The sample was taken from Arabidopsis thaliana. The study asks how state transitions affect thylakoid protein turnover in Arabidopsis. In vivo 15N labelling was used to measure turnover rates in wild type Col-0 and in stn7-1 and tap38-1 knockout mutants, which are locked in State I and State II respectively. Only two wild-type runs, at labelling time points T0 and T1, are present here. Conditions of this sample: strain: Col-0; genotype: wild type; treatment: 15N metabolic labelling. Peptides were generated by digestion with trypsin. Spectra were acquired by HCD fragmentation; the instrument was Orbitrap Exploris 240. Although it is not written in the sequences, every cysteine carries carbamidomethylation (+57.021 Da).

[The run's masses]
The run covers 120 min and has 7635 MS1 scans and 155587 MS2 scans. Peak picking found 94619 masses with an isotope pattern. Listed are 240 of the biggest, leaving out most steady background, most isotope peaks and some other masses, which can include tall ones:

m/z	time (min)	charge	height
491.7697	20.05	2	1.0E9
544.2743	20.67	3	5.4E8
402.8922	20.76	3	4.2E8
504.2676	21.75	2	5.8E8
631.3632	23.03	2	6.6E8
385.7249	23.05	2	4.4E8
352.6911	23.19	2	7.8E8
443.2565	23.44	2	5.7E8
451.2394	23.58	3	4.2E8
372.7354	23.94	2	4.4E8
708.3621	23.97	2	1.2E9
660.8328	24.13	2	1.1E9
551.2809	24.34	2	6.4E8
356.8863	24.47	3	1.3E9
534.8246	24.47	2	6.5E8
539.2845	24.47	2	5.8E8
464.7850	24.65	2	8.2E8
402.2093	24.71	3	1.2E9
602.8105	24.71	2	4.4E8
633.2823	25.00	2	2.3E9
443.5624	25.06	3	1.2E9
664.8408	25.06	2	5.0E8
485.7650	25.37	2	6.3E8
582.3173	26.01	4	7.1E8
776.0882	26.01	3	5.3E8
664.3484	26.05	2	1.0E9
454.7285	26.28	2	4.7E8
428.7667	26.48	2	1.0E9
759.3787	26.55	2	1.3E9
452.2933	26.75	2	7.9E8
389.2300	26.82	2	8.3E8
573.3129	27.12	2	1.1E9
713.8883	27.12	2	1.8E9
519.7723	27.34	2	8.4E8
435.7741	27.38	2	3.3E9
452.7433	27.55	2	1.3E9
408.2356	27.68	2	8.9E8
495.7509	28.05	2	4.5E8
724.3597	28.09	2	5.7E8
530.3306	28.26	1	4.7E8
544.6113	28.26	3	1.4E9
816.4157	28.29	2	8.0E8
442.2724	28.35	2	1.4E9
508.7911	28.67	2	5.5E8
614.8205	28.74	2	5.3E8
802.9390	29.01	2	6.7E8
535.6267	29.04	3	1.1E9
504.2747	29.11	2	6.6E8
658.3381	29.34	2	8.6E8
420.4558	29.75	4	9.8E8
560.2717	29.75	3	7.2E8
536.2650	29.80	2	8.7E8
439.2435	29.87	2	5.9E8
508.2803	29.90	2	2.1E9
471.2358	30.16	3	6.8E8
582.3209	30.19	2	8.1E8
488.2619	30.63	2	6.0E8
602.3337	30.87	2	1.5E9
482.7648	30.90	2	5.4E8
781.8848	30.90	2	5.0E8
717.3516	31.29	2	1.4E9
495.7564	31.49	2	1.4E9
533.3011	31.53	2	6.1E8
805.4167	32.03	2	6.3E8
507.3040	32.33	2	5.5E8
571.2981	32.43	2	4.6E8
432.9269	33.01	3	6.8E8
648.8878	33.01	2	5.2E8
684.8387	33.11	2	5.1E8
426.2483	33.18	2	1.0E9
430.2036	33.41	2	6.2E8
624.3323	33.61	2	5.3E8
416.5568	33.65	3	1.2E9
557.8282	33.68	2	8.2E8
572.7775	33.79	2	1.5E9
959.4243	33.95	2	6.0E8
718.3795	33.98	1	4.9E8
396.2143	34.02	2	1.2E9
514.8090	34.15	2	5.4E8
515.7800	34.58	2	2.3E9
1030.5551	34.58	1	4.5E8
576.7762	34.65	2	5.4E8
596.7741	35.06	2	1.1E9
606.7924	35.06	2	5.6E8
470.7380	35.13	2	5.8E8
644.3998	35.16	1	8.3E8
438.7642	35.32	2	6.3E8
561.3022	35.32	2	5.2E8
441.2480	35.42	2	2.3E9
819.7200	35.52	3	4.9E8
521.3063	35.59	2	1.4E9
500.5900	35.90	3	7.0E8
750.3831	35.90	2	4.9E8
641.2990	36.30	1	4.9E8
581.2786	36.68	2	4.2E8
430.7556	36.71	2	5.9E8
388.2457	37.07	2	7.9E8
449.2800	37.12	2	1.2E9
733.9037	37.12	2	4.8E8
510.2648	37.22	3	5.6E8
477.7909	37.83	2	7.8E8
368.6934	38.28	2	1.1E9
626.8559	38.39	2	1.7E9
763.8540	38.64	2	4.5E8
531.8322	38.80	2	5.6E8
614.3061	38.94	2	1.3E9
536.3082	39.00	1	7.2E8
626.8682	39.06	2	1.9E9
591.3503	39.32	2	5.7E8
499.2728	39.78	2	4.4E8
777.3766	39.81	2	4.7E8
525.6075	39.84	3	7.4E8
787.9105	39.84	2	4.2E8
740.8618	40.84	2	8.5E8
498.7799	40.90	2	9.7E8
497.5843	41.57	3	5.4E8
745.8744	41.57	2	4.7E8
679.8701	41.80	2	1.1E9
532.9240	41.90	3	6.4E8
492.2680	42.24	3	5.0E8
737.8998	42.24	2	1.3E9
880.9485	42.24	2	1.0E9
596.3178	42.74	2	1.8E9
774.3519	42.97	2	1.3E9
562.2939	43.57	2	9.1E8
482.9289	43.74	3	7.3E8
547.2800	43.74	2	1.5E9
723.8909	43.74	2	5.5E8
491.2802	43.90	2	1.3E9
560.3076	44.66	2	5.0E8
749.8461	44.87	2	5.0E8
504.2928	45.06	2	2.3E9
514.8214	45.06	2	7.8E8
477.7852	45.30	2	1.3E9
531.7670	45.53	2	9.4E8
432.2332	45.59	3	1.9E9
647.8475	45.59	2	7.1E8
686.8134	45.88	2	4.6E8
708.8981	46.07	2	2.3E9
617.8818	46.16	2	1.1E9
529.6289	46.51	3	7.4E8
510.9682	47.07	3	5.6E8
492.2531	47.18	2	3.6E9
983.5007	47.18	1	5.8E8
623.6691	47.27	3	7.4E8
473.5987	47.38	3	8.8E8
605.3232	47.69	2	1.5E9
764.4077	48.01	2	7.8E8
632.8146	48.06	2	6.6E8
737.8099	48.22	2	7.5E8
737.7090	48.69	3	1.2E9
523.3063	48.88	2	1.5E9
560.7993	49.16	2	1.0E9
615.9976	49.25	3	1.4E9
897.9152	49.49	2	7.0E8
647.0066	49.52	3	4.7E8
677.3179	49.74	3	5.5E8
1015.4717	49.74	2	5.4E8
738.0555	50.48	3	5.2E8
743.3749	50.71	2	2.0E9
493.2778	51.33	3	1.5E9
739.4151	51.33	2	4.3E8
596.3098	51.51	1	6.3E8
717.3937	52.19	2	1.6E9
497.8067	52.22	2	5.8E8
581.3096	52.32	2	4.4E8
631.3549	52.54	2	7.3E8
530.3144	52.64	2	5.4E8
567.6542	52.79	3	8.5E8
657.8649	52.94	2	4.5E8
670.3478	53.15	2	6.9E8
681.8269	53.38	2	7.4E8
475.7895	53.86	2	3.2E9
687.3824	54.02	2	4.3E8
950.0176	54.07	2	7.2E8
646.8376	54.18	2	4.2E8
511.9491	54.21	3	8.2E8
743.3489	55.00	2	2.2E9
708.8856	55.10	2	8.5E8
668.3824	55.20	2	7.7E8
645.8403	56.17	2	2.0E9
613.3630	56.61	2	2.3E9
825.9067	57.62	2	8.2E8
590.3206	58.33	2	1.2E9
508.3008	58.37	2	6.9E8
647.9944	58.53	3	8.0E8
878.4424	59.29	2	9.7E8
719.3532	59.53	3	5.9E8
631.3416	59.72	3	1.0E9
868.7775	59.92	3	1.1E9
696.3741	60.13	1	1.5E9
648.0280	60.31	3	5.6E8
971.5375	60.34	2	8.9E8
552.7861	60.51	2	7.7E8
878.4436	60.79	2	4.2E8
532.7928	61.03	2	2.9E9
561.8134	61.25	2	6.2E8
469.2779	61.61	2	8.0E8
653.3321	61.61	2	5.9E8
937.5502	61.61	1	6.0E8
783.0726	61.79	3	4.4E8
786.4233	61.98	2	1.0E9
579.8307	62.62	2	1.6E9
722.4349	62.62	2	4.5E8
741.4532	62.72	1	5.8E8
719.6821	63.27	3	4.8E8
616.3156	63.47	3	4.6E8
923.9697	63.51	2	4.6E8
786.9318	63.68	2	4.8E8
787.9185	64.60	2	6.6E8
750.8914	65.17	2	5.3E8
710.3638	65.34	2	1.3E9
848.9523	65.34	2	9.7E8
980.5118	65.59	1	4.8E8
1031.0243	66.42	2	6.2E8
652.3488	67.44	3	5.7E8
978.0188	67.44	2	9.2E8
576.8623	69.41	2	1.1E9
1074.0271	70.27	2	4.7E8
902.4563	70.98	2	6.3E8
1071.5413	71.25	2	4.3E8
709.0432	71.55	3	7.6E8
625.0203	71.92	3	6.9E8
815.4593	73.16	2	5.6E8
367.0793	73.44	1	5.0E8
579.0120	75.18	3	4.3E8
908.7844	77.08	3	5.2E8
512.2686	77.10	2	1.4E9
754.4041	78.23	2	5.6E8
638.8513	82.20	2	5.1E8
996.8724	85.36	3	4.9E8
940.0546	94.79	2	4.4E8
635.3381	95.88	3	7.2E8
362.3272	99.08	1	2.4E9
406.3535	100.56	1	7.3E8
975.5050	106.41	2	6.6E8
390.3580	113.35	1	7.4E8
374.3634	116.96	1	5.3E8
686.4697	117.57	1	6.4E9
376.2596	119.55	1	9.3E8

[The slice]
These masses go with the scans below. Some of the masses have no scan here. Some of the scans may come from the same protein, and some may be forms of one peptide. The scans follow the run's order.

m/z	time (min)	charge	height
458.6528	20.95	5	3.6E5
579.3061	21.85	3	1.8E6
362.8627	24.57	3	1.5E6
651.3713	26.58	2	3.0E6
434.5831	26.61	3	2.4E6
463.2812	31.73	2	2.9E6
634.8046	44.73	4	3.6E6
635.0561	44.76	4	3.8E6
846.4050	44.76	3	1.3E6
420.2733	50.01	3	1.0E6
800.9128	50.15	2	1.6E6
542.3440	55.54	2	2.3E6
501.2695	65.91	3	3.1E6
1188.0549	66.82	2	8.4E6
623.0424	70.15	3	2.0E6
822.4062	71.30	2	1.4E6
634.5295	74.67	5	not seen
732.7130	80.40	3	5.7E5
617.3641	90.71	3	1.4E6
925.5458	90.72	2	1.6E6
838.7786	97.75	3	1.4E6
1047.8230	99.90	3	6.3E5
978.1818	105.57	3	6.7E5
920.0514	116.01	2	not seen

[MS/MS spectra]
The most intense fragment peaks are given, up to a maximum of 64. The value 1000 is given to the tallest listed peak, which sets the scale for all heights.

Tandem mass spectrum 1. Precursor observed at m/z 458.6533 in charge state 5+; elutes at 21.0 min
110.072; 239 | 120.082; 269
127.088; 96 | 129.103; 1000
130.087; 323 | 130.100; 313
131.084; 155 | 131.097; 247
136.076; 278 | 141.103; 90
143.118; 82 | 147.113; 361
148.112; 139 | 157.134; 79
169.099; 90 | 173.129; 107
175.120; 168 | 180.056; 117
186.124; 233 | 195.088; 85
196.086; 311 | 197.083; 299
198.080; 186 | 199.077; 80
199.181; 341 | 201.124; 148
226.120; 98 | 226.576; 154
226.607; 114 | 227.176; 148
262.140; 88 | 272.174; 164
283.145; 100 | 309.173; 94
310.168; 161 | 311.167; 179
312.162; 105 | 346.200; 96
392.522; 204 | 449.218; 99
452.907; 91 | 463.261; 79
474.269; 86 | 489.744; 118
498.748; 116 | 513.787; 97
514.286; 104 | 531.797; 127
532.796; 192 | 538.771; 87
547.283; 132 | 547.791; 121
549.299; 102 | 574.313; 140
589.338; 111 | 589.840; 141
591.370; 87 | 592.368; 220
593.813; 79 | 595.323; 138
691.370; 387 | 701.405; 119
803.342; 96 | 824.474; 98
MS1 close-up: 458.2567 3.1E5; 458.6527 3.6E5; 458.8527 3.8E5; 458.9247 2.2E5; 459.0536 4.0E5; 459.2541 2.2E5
Assignments: y1 +K 147.11, y2 +D 262.14, y5 +PHV 595.32, y7 +TK 824.47, y8++ +T 463.26, y8+++ 309.17, y9++ +T 513.79, y10++ +A 549.30, b9++ 547.28, y1-H2O 129.10, y1-NH3 130.09, y11-H2O++ 589.84, b4-NH3 474.27, b9-NH3++ 538.77, internal PHVD 449.22, imm. H 110.07, imm. F 120.08, imm. Y 136.08, y9++ iso1 514.29
Peptide call: KFSKPYVDQVATTTKPHVDK, good, 90%

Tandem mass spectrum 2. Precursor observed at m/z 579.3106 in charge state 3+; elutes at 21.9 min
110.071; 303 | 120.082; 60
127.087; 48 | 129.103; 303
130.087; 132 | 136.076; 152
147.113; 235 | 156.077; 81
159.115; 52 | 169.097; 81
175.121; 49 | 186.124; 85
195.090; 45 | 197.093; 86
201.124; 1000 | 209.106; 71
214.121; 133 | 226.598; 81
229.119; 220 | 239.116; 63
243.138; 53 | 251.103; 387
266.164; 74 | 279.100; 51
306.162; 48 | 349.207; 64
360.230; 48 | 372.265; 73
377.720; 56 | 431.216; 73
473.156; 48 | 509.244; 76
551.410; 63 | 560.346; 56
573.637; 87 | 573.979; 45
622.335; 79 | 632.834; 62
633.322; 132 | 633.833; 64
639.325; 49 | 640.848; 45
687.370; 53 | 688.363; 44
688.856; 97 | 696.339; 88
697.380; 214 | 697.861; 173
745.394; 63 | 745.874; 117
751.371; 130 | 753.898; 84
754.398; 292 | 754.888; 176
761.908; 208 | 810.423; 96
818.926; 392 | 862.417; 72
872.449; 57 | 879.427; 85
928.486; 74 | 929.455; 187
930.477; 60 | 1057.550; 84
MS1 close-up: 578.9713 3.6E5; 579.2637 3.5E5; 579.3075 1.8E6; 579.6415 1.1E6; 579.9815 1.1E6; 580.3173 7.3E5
Assignments: y1 +K 147.11, y3 +NV 360.23, y5 +SL 560.35, y6++ +H 349.21, y7++ +G 377.72, y12++ 640.85, y13++ +L 697.38, y14++ +E 761.91, y15++ +N 818.93, b2 +VN 214.12, b13++ 688.86, b14++ +N 745.87, y1-H2O 129.10, y1-NH3 130.09, y13-H2O++ 688.36, y15-NH3++ 810.42, b2-NH3 197.09, a2 186.12, precursor-NH3+++ 573.64, imm. H 110.07
Peptide call: VNELRPGTN[Deamidated]GHSLNVK, good, 95%

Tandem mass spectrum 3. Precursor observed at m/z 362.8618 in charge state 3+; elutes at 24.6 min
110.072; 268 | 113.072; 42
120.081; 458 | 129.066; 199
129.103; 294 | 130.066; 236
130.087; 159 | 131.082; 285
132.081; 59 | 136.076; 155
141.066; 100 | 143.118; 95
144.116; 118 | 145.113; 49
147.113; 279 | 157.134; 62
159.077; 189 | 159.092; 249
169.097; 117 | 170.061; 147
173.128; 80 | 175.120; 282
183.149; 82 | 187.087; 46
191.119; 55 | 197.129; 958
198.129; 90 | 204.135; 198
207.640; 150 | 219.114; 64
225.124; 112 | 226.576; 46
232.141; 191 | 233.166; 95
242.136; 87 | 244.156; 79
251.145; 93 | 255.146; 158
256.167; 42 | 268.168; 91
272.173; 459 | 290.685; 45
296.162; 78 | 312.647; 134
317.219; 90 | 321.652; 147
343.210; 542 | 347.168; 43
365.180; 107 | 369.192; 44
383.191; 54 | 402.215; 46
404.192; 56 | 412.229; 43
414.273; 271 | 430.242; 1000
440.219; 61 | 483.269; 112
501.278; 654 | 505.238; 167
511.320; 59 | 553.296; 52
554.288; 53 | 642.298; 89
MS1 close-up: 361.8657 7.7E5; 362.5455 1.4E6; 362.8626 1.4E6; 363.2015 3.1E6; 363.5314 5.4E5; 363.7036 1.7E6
Assignments: y1 +R 175.12, y2 +G 232.14, y3 +D 347.17, y4 +G 404.19, y5 +T 505.24, y6 +H 642.30, y6++ 321.65, y6-H2O++ 312.65, y7-H2O++ 369.19, a2 233.17, imm. H 110.07, imm. F 120.08
Peptide call: LFALHTGDGR, firm, 99%

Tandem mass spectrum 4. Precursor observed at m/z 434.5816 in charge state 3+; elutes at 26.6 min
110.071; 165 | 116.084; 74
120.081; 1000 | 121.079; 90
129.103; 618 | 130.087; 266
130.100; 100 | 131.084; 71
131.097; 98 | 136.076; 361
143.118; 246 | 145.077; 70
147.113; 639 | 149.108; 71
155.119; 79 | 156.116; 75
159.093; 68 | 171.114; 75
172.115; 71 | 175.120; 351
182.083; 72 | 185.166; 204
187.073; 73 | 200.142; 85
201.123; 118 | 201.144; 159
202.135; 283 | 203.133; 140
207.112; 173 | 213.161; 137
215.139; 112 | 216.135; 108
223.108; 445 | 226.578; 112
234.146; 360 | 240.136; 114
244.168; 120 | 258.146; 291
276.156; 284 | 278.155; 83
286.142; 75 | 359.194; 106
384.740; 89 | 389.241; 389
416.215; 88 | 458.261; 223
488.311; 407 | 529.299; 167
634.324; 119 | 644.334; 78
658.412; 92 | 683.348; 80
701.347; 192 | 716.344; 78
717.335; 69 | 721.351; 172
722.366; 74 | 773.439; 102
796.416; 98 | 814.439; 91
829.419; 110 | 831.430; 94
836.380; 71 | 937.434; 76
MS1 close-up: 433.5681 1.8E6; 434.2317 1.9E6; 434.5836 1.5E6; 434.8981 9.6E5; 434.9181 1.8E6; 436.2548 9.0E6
Assignments: y1 +K 147.11, y2 +E 276.16, y3 +L 389.24, y4 +V 488.31, y6 +GL 658.41, y7 +D 773.44, b3 +KTE 359.19, b4 +V 458.26, b5 +A 529.30, b6 +D 644.33, b7 +G 701.35, b8 +L 814.44, y1-H2O 129.10, y1-NH3 130.09, y2-H2O 258.15, b8-H2O 796.42, internal VAD 286.14
Peptide call: KTEVADGLVLEK, firm, 99%

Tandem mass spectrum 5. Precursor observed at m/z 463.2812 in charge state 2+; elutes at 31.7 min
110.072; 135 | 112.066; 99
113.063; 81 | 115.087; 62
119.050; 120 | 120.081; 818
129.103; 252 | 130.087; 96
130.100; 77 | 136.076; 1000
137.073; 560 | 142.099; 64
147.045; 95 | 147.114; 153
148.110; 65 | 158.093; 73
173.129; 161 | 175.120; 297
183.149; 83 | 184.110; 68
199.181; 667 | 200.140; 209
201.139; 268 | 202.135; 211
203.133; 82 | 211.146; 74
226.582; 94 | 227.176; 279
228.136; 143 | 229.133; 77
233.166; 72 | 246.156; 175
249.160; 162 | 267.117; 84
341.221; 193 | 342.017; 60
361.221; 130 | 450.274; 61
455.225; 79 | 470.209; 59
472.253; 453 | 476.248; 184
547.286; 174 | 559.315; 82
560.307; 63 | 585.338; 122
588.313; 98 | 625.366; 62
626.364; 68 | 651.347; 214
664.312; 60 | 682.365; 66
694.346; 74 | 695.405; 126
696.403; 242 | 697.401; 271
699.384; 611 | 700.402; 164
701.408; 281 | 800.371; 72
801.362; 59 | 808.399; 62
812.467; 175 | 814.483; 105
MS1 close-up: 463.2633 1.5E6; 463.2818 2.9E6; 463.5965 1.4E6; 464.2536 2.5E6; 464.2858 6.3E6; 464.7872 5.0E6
Assignments: y1 +R 175.12, y2 +A 246.16, y4 +PE 472.25, y5 +I 585.34, y6 +N 699.38, y7 +L 812.47, b2 +IL 227.18, b3 +N 341.22, y1-NH3 158.09, y2-NH3 229.13, y4-NH3 455.23, a2 199.18
Peptide call: ILNIPEAR, firm, 99%

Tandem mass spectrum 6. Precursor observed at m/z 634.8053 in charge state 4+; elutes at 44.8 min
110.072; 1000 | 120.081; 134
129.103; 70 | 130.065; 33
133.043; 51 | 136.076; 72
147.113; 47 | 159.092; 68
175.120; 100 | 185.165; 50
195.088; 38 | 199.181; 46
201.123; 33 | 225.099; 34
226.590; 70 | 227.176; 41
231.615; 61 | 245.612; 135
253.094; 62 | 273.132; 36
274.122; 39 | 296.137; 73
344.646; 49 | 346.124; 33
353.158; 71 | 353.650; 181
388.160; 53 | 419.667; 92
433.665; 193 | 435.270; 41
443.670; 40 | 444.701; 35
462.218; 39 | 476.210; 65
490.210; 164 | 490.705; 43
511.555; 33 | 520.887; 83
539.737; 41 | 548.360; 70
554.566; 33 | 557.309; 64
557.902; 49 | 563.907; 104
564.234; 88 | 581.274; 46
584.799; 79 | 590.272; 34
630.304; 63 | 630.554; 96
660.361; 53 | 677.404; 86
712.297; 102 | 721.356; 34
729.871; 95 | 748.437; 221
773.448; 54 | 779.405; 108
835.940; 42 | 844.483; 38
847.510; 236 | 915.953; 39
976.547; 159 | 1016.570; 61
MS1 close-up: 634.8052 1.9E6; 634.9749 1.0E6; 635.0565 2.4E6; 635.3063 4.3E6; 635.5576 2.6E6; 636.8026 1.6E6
Assignments: y1 +R 175.12, y3 +FL 435.27, y4 +L 548.36, y5 +E 677.40, y6 +A 748.44, y7 +V 847.51, y8 +E 976.55, y9++ +H 557.31, y12++ +TED 729.87, y13++ +V 779.41, y14++ +I 835.94, y15++ +C 915.95, b2 +HG 195.09, b4 +SA 353.16, b5 +H 490.21, b5++ 245.61, b6++ +T 296.14, b7++ +D 353.65, b8++ +C 433.67, b10++ +IV 539.74, b11++ +T 590.27, b13++ +ED 712.30, b14+++ +H 520.89, b15+++ +E 563.91, y5-NH3 660.36, y12-NH3++ 721.36, b7-H2O++ 344.65, precursor-H2O++++ 630.30, precursor-NH3++++ 630.55, internal VT 201.12, internal DH-CO 225.10, internal DH 253.09, internal CI 274.12, internal TED 346.12, imm. H 110.07, imm. F 120.08, imm. C(cam) 133.04
Peptide call: HGSAHTDCIVTEDHEVAELFLR, firm, 99%

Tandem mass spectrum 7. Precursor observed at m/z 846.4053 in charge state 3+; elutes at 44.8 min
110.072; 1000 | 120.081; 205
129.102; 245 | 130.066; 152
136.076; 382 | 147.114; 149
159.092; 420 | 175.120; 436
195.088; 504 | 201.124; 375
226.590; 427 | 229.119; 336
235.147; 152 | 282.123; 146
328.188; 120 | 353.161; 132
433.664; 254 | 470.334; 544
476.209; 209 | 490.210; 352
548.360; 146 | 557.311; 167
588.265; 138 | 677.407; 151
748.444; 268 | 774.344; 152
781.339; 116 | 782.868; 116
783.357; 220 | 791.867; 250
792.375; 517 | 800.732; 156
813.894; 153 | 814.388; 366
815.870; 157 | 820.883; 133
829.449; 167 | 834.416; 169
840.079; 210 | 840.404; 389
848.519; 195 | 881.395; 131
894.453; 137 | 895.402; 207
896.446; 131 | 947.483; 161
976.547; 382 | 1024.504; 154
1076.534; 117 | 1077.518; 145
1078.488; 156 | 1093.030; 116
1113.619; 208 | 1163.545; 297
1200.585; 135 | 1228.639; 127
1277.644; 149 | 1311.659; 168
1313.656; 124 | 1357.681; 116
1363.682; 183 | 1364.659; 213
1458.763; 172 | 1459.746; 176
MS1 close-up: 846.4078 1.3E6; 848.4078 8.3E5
Assignments: y1 +R 175.12, y4 +LFL 548.36, y5 +E 677.41, y6 +A 748.44, y8 +EV 976.55, y9 +H 1113.62, y9++ 557.31, y10 +D 1228.64, y11 +E 1357.68, y12 +T 1458.76, b2 +HG 195.09, b3 +S 282.12, b4 +A 353.16, b5 +H 490.21, b8++ +TDC 433.66, b10 +IV 1078.49, precursor-H2O+++ 840.08, precursor-NH3+++ 840.40, imm. H 110.07, imm. F 120.08
Peptide call: HGSAHTDCIVTEDHEVAELFLR isolated at M+1, firm, 99%

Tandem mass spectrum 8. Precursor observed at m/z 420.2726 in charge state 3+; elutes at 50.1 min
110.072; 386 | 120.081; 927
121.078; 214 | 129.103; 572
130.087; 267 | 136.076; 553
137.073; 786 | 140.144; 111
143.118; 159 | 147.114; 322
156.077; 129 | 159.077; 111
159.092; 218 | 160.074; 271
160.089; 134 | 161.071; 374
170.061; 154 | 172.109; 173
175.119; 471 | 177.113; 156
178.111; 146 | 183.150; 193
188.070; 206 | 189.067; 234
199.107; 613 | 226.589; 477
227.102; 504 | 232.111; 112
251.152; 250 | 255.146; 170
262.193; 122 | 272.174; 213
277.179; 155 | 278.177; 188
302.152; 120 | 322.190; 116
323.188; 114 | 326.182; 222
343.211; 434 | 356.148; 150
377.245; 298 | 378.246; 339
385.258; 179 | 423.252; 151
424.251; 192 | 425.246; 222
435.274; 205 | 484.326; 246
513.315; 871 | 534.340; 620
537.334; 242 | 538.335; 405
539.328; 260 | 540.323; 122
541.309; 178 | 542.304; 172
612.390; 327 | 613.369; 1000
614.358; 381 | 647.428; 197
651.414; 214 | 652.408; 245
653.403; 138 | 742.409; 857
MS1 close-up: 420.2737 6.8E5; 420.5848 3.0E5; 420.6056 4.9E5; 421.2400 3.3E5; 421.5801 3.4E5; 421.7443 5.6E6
Assignments: y1 +R 175.12, y3 +PA 343.21, y3++ 172.11, y5 +GL 513.32, y6 +V 612.39, b2 +HL 251.15, b3 +A 322.19, b4 +I 435.27, b5 +V 534.34, b6 +L 647.43, y3-NH3 326.18, imm. H 110.07
Peptide call: HLAIVLVGLPAR, firm, 99%

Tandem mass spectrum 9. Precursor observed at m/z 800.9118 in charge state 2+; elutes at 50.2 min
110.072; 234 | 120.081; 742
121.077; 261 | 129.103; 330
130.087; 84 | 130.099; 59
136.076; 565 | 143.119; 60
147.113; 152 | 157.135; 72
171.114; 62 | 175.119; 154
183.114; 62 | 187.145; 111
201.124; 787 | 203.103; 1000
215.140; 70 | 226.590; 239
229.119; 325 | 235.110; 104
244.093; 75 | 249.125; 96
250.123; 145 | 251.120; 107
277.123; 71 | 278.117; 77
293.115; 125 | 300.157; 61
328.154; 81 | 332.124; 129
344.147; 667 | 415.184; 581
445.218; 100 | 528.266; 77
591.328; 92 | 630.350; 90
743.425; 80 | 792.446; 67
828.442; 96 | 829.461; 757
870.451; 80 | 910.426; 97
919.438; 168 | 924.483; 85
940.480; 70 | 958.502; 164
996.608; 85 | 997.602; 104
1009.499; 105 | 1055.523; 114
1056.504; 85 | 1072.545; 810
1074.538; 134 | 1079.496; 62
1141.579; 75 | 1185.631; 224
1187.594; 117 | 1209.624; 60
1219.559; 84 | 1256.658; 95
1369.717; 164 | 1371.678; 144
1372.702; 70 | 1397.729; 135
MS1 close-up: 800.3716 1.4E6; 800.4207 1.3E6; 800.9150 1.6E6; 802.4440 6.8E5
Assignments: y1 +R 175.12, y7 910.43, y8 +V 1009.50, y10 +TV 1209.62, b2 +YE 293.12, imm. Y 136.08
Peptide call: YEVTVVEIYDQSR, fair, 65% / LDDALWAYRTTFK isolated at M+1, speculative, 10%

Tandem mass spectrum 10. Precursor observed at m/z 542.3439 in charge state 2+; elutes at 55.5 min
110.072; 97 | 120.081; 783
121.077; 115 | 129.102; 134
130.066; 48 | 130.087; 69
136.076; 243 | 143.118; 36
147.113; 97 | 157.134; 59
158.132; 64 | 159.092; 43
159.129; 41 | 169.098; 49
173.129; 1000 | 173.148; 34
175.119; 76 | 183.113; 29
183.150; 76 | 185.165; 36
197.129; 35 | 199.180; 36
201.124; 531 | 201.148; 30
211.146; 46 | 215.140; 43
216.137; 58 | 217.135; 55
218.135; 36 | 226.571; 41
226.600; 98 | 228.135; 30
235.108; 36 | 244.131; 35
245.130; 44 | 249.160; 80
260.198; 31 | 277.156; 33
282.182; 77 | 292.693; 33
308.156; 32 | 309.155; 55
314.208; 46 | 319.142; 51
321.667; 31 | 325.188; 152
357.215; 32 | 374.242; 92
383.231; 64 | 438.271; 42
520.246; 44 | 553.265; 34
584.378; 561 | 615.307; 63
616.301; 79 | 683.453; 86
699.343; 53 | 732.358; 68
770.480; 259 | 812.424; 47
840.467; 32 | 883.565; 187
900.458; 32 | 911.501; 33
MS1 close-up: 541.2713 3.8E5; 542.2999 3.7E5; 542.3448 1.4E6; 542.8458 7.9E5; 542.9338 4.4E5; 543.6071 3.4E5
Assignments: y1 +K 147.11, y2 +L 260.20, y3 +N 374.24, y5 +PI 584.38, y5++ 292.69, y6 +V 683.45, y7 +S 770.48, y8 +L 883.57, b2 +SL 201.12, b3 +L 314.21, y1-H2O 129.10, y1-NH3 130.09, y3-NH3 357.22, b2-H2O 183.11, b4-H2O 383.23, a2 173.13, internal PI-CO 183.15, internal VP 197.13, internal PI 211.15, internal IN 228.14, internal PIN 325.19, internal PINL 438.27
Peptide call: SLLSVPINLK, firm, 99%

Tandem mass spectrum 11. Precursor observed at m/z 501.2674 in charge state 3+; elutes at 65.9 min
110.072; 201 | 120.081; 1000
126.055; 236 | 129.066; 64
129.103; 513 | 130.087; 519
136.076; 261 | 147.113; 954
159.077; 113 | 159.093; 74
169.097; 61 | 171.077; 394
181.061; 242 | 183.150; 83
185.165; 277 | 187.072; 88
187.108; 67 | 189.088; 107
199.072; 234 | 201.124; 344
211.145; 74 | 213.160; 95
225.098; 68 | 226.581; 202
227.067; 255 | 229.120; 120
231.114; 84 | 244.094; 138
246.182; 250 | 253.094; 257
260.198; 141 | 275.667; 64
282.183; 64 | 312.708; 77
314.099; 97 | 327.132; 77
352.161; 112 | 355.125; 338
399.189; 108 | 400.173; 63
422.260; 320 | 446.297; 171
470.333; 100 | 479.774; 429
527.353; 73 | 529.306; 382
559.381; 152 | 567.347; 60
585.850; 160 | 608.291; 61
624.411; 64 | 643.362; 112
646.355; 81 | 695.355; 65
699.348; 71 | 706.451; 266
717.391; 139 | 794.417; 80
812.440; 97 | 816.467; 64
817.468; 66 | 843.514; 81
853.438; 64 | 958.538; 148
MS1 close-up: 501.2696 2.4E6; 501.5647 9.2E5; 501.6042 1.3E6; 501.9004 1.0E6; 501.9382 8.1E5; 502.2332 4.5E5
Assignments: y1 +K 147.11, y2 +V 246.18, y4 +SL 446.30, y5 +I 559.38, y6 +F 706.45, y7 +H 843.51, y7++ 422.26, y8 +D 958.54, y8++ 479.77, y9++ +V 529.31, y10++ +L 585.85, y11++ +D 643.36, y1-H2O 129.10, y1-NH3 130.09, b2-H2O 199.07, b3-H2O 314.10, a2 189.09, internal LV-CO 185.17, internal IS 201.12, internal LV 213.16, internal DH-CO 225.10, internal DL 229.12, internal DH 253.09, internal VDH 352.16, imm. H 110.07, imm. F 120.08
Peptide call: ESDLVDHFISLVK, firm, 99%

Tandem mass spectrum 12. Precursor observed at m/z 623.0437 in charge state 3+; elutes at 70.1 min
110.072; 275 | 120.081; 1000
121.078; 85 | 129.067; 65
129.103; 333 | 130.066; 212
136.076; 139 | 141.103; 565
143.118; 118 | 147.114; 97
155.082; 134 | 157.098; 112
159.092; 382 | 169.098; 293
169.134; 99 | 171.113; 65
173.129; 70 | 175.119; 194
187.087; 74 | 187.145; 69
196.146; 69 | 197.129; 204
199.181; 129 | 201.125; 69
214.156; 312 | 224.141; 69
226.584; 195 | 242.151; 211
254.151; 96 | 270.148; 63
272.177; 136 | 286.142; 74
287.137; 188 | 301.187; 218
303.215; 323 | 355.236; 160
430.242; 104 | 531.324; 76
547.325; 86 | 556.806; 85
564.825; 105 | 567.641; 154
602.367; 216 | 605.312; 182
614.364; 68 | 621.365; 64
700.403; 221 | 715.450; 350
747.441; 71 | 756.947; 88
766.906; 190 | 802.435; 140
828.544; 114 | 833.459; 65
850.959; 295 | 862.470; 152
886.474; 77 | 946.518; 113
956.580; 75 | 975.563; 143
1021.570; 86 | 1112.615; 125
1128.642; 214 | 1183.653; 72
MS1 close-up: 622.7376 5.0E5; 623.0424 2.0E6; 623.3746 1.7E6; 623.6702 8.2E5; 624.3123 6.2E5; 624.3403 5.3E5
Assignments: y1 +R 175.12, y2 +K 303.22, y4 +LD 531.32, y5 +A 602.37, y6 +L 715.45, y10 1128.64, y10++ 564.83, y11++ +I 621.37, y13++ +GT 700.40, y14++ +I 756.95, b2 +QL 242.15, b3 +L 355.24, b2-H2O 224.14, b10-H2O 1021.57, a2 214.16, internal IGD 286.14
Peptide call: QLLIGTIGDQILALDKR, firm, 99%

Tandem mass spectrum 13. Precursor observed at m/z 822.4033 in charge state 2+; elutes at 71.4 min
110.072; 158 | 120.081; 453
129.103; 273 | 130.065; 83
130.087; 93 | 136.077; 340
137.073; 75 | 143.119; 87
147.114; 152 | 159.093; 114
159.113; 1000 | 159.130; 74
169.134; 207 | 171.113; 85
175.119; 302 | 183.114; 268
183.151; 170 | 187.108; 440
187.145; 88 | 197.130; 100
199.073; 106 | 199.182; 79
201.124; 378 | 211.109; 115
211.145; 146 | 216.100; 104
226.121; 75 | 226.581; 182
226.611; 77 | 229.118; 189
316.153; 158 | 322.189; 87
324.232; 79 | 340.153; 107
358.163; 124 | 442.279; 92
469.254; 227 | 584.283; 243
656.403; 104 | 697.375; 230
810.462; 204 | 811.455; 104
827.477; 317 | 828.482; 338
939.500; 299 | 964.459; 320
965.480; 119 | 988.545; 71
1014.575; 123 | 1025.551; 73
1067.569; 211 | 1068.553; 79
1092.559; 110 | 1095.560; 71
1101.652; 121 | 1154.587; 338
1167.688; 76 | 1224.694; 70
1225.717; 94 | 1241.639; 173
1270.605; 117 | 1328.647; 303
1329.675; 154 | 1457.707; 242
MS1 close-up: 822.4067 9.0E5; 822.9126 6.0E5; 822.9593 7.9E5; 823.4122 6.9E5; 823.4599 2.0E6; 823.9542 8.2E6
Assignments: y1 +R 175.12, y2 +F 322.19, y3 +F 469.25, y4 +D 584.28, y5 +L 697.38, y6 +L 810.46, y7 +E 939.50, y8 +Q 1067.57, y9 +S 1154.59, y10 +S 1241.64, y11 +S 1328.65, y12 +E 1457.71, b2 +SV 187.11, b3 +E 316.15, a2 159.11, internal VE-CO 201.12, internal VE-H2O 211.11, internal SQ 216.10, internal VE 229.12, imm. F 120.08
Peptide call: SVESSSQELLDFFR, firm, 99%

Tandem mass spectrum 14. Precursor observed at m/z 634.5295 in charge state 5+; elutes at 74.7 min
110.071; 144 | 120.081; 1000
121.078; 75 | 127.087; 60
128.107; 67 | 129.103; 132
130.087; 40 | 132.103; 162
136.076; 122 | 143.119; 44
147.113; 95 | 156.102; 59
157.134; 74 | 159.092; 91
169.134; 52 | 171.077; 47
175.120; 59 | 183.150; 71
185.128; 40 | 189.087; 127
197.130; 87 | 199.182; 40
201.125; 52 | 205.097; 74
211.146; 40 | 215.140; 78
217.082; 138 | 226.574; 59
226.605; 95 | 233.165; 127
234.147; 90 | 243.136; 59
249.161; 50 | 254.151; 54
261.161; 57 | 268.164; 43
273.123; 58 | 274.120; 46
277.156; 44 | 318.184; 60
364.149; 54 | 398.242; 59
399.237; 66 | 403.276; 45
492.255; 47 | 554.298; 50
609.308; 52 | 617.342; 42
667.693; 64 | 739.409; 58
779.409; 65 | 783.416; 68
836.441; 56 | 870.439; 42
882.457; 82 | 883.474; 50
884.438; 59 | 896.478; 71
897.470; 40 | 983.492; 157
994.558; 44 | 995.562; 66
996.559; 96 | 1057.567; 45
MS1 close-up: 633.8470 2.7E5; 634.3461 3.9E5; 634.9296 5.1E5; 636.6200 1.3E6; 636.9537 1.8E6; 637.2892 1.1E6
Assignments: y1 +K 147.11, y2 +S 234.15, y8 896.48, y18+++ 667.69, y19++ +L 1057.57, b2 +SE 217.08, b3 +F 364.15, y1-H2O 129.10, y1-NH3 130.09, a2 189.09, imm. H 110.07, imm. F 120.08, imm. Y 136.08
Peptide call: SEFLAGDSFTLADLHHLPAIHYLLGTDSK, fair, 80%

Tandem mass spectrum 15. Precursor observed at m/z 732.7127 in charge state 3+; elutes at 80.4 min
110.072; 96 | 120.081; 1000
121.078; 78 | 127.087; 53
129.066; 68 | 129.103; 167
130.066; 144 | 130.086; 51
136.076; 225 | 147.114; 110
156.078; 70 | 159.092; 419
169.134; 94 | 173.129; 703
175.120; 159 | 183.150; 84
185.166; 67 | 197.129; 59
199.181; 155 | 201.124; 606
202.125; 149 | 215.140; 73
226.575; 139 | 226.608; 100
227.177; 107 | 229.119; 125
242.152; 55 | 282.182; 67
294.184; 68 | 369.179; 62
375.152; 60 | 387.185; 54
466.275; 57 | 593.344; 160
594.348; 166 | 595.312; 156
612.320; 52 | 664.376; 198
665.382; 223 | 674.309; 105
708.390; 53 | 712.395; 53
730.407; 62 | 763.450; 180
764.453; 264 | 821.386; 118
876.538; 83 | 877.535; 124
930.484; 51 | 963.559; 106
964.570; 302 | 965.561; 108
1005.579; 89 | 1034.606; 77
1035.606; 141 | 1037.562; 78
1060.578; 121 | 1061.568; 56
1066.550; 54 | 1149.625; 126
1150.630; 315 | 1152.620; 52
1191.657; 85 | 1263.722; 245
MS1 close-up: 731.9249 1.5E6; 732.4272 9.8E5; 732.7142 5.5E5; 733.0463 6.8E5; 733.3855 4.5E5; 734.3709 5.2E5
Assignments: y1 +K 147.11, y2 +F 294.18, y3++ +V 197.13, y9 1005.58, b6 674.31, b7 +F 821.39, y1-H2O 129.10, y1-NH3 130.09, imm. H 110.07, imm. F 120.08
Peptide call: AHGFNFFPGTDSIEVLAVFK, good, 90%
Looks chimeric with: TVIDASLVAGFTIR (2+), giving y1 175.12, b2 201.12, y5 593.34, y7 763.45, y8 876.54, y10 1034.61, y11 1149.63

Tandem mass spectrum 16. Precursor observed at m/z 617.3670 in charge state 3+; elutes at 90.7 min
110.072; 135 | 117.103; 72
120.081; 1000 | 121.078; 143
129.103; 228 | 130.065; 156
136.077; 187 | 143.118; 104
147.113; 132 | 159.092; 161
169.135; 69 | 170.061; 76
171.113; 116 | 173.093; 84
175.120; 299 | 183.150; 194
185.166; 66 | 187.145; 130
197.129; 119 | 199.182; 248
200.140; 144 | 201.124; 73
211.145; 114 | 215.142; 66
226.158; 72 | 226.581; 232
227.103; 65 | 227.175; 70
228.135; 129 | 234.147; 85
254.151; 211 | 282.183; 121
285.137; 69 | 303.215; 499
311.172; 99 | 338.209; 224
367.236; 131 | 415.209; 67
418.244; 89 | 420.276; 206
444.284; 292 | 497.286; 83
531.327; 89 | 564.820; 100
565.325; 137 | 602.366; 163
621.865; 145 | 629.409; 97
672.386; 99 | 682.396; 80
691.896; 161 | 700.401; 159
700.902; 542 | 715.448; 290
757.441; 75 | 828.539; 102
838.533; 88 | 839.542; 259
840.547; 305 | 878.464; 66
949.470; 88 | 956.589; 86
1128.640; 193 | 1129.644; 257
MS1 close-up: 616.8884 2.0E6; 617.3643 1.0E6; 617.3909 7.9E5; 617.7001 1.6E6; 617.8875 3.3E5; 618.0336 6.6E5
Relative to scan 12, the neutral mass is about 17.03 Da lighter. Recurring here: that scan's y1, y2, y4, y5, y6, y10, y10++ and y13++. Moved by the same mass: scan 12's b3 to 338.21.
Assignments: y1 +R 175.12, y2 +K 303.22, y3 +D 418.24, y4 +L 531.33, y5 +A 602.37, y6 +L 715.45, y7 +I 828.54, y8 +Q 956.59, y10 +GD 1128.64, y10++ 564.82, y13++ +GTI 700.40, b3 +[Gln->pyro-Glu]-QLL 338.21, a2 197.13, y10++ iso1 565.33, y10 iso1 1129.64
Peptide call: [Gln->pyro-Glu]-QLLIGTIGDQILALDKR, firm, 99%

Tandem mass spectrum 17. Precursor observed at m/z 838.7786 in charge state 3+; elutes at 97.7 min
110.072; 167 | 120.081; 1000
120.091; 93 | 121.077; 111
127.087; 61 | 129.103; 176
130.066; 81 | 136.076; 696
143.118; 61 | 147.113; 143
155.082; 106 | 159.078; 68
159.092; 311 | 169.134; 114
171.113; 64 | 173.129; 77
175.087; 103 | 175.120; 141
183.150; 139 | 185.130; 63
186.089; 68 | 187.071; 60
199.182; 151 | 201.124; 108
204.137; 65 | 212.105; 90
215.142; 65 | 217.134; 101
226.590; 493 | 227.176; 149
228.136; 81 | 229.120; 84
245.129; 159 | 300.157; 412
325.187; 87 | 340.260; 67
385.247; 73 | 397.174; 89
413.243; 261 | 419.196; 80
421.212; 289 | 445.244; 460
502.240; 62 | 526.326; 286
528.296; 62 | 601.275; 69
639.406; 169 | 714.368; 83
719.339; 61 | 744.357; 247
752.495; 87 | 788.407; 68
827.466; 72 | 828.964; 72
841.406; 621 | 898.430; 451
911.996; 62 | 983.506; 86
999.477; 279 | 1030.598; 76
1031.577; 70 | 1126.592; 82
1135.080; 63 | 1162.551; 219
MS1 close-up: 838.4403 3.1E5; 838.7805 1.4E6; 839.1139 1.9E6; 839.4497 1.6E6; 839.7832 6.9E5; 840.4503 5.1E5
Assignments: y1 +K 147.11, y4 +PNS 445.24, y7 +PSD 744.36, y8 +P 841.41, y8++ 421.21, y9 +G 898.43, y10 +T 999.48, y11 +Y 1162.55, b2 +AD 187.07, b3 +L 300.16, b4 +L 413.24, b5 +I 526.33, b6 +L 639.41, b7 +L 752.50, y1-H2O 129.10, a2 159.08, a4 385.25, internal GP-CO 127.09, internal GL-CO 143.12, internal GP 155.08, internal GL 171.11, internal LS-CO 173.13, internal LL-CO 199.18, internal LS 201.12, internal PN 212.11, internal LL 227.18, internal DL 229.12, internal LLI 340.26, internal PPSD 397.17, internal YTGP 419.20, imm. Y 136.08
Peptide call: ADLLILLSDVEGLYTGPPSDPNSK, firm, 99%

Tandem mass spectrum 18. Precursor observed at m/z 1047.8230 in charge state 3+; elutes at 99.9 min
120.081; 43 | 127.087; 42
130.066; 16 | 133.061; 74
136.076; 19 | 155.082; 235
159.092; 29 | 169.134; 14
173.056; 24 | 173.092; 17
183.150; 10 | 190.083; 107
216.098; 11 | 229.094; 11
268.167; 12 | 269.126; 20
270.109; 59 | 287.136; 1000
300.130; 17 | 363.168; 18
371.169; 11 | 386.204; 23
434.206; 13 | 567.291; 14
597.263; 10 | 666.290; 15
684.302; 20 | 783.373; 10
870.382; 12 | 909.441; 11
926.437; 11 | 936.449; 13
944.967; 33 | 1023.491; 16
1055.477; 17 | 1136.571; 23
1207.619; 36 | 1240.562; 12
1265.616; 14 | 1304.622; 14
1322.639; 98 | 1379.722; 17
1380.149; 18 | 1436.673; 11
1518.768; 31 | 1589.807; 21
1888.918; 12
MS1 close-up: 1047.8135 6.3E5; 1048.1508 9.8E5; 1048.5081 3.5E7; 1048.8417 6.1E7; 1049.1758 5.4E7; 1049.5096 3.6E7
Assignments: b2 +GP 155.08, b3 +I 268.17, b13 1589.81, a2 127.09, imm. Y 136.08
Peptide call: GPIILEMDTYRYHGHSMSDPGSTYRTR isolated at M+1, tentative, 40%

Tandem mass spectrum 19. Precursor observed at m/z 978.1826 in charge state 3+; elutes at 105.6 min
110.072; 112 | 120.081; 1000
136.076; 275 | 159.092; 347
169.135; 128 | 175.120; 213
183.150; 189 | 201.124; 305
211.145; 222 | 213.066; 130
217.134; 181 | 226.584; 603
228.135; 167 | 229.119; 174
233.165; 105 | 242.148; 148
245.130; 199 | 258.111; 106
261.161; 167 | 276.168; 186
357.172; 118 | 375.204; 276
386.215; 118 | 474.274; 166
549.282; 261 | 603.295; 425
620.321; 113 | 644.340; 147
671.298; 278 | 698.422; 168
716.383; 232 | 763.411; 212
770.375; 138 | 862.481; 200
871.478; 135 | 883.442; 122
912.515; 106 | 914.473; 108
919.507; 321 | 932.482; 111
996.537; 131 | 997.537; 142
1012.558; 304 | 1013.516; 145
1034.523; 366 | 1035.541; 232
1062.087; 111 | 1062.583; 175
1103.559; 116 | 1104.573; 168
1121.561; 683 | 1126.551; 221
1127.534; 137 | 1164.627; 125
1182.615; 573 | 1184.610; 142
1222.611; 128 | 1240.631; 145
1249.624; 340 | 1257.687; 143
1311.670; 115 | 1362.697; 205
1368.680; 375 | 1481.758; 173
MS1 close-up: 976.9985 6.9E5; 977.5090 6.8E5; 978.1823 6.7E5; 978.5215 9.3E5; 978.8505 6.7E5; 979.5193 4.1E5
Assignments: y1 +R 175.12, y4 +GGP 386.22, y5 +Y 549.28, y7 +TL 763.41, y8 +V 862.48, y9 +G 919.51, y10 +N[Deamidated] 1034.52, y11 +S 1121.56, y12 +Q 1249.62, y13 +L 1362.70, b2 +DL 229.12, b6 671.30, b7 +V 770.38, b8 +L 883.44, b10 +NE 1126.55, y11-H2O 1103.56, b11-NH3 1222.61, b13-H2O 1481.76, a2 201.12, internal LN 228.14, internal IF-CO 233.17, internal LQ 242.15, internal EQ 258.11, internal IF 261.16, imm. F 120.08, imm. Y 136.08
Peptide call: DLEQNAVLNELIFALQSN[Deamidated]GVTLYGGPR, firm, 99%

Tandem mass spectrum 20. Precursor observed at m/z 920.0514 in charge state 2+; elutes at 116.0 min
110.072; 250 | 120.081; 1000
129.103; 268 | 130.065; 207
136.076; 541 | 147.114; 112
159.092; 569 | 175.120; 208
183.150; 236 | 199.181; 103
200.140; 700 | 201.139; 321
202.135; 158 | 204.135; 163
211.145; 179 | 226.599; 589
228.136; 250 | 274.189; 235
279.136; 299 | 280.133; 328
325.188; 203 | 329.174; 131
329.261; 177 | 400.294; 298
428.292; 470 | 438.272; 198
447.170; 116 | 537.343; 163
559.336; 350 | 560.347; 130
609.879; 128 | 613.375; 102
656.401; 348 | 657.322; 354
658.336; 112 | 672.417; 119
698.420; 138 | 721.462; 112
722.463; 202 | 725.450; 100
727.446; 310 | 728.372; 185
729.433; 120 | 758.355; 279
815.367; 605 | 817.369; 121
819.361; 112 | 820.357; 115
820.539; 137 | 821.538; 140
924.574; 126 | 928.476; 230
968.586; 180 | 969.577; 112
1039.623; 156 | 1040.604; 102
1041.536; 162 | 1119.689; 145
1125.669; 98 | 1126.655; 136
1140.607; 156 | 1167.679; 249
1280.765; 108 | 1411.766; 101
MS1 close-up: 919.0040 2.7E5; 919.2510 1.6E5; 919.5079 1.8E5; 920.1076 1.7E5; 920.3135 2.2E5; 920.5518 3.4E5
Assignments: no ion series assigned
Peptide call: not identified

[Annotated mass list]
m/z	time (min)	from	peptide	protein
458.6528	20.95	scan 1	KFSKPYVDQVATTTKPHVDK	hypothetical protein (A0A7G2F590)
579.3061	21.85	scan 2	VNELRPGTN[Deamidated]GHSLNVK	F20B24.1 (Q9SGZ2)
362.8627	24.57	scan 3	LFALHTGDGR	ER membrane protein complex subunit 1 (A0A7G2FBW7)
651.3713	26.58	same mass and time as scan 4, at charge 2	KTEVADGLVLEK	P5CSA
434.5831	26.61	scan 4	KTEVADGLVLEK	P5CSA
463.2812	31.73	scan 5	ILNIPEAR	P5CSA
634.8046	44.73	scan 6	HGSAHTDCIVTEDHEVAELFLR	P5CSA
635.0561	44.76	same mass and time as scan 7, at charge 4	HGSAHTDCIVTEDHEVAELFLR isolated at M+1	P5CSA
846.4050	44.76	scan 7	HGSAHTDCIVTEDHEVAELFLR isolated at M+1	P5CSA
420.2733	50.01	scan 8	HLAIVLVGLPAR	FKFBP
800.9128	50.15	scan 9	YEVTVVEIYDQSR (uncertain)	ER membrane protein complex subunit 1 (A0A7G2FBW7), if the peptide is right
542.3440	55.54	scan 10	SLLSVPINLK	ER membrane protein complex subunit 1 (A0A7G2FBW7)
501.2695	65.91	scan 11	ESDLVDHFISLVK	PP2AA2
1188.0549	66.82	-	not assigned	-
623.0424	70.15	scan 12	QLLIGTIGDQILALDKR	ER membrane protein complex subunit 1 (A0A7G2FBW7)
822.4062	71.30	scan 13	SVESSSQELLDFFR	E1 ALPHA
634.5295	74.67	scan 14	SEFLAGDSFTLADLHHLPAIHYLLGTDSK (uncertain)	GSTF8, if the peptide is right
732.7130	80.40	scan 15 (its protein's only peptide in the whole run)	AHGFNFFPGTDSIEVLAVFK	At3g27180 (B3DNP3) (rests on one peptide)
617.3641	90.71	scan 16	[Gln->pyro-Glu]-QLLIGTIGDQILALDKR	ER membrane protein complex subunit 1 (A0A7G2FBW7)
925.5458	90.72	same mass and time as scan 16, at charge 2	[Gln->pyro-Glu]-QLLIGTIGDQILALDKR	ER membrane protein complex subunit 1 (A0A7G2FBW7)
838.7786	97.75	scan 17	ADLLILLSDVEGLYTGPPSDPNSK	P5CSA
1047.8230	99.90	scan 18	GPIILEMDTYRYHGHSMSDPGSTYRTR isolated at M+1 (only a guess)	E1 ALPHA (or a close relative), if the peptide is right
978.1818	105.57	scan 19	DLEQNAVLNELIFALQSN[Deamidated]GVTLYGGPR	P5CSA
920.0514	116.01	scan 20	not assigned	-

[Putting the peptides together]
- Scans 3, 10, 12 and 16: 3 peptides of ER membrane protein complex subunit 1 (AT9943_LOCUS18901, A0A7G2FBW7). These scans cover residues 682-691, 1048-1057 and 1400-1416 of its 1533 residues. Scan 9 may belong here too.
- Scans 4, 5, 6, 7, 17 and 19: 5 peptides of Delta-1-pyrroline-5-carboxylate synthase A (P5CSA, P54887). These scans cover residues 189-212, 389-400, 554-580, 584-591 and 620-641 of its 717 residues.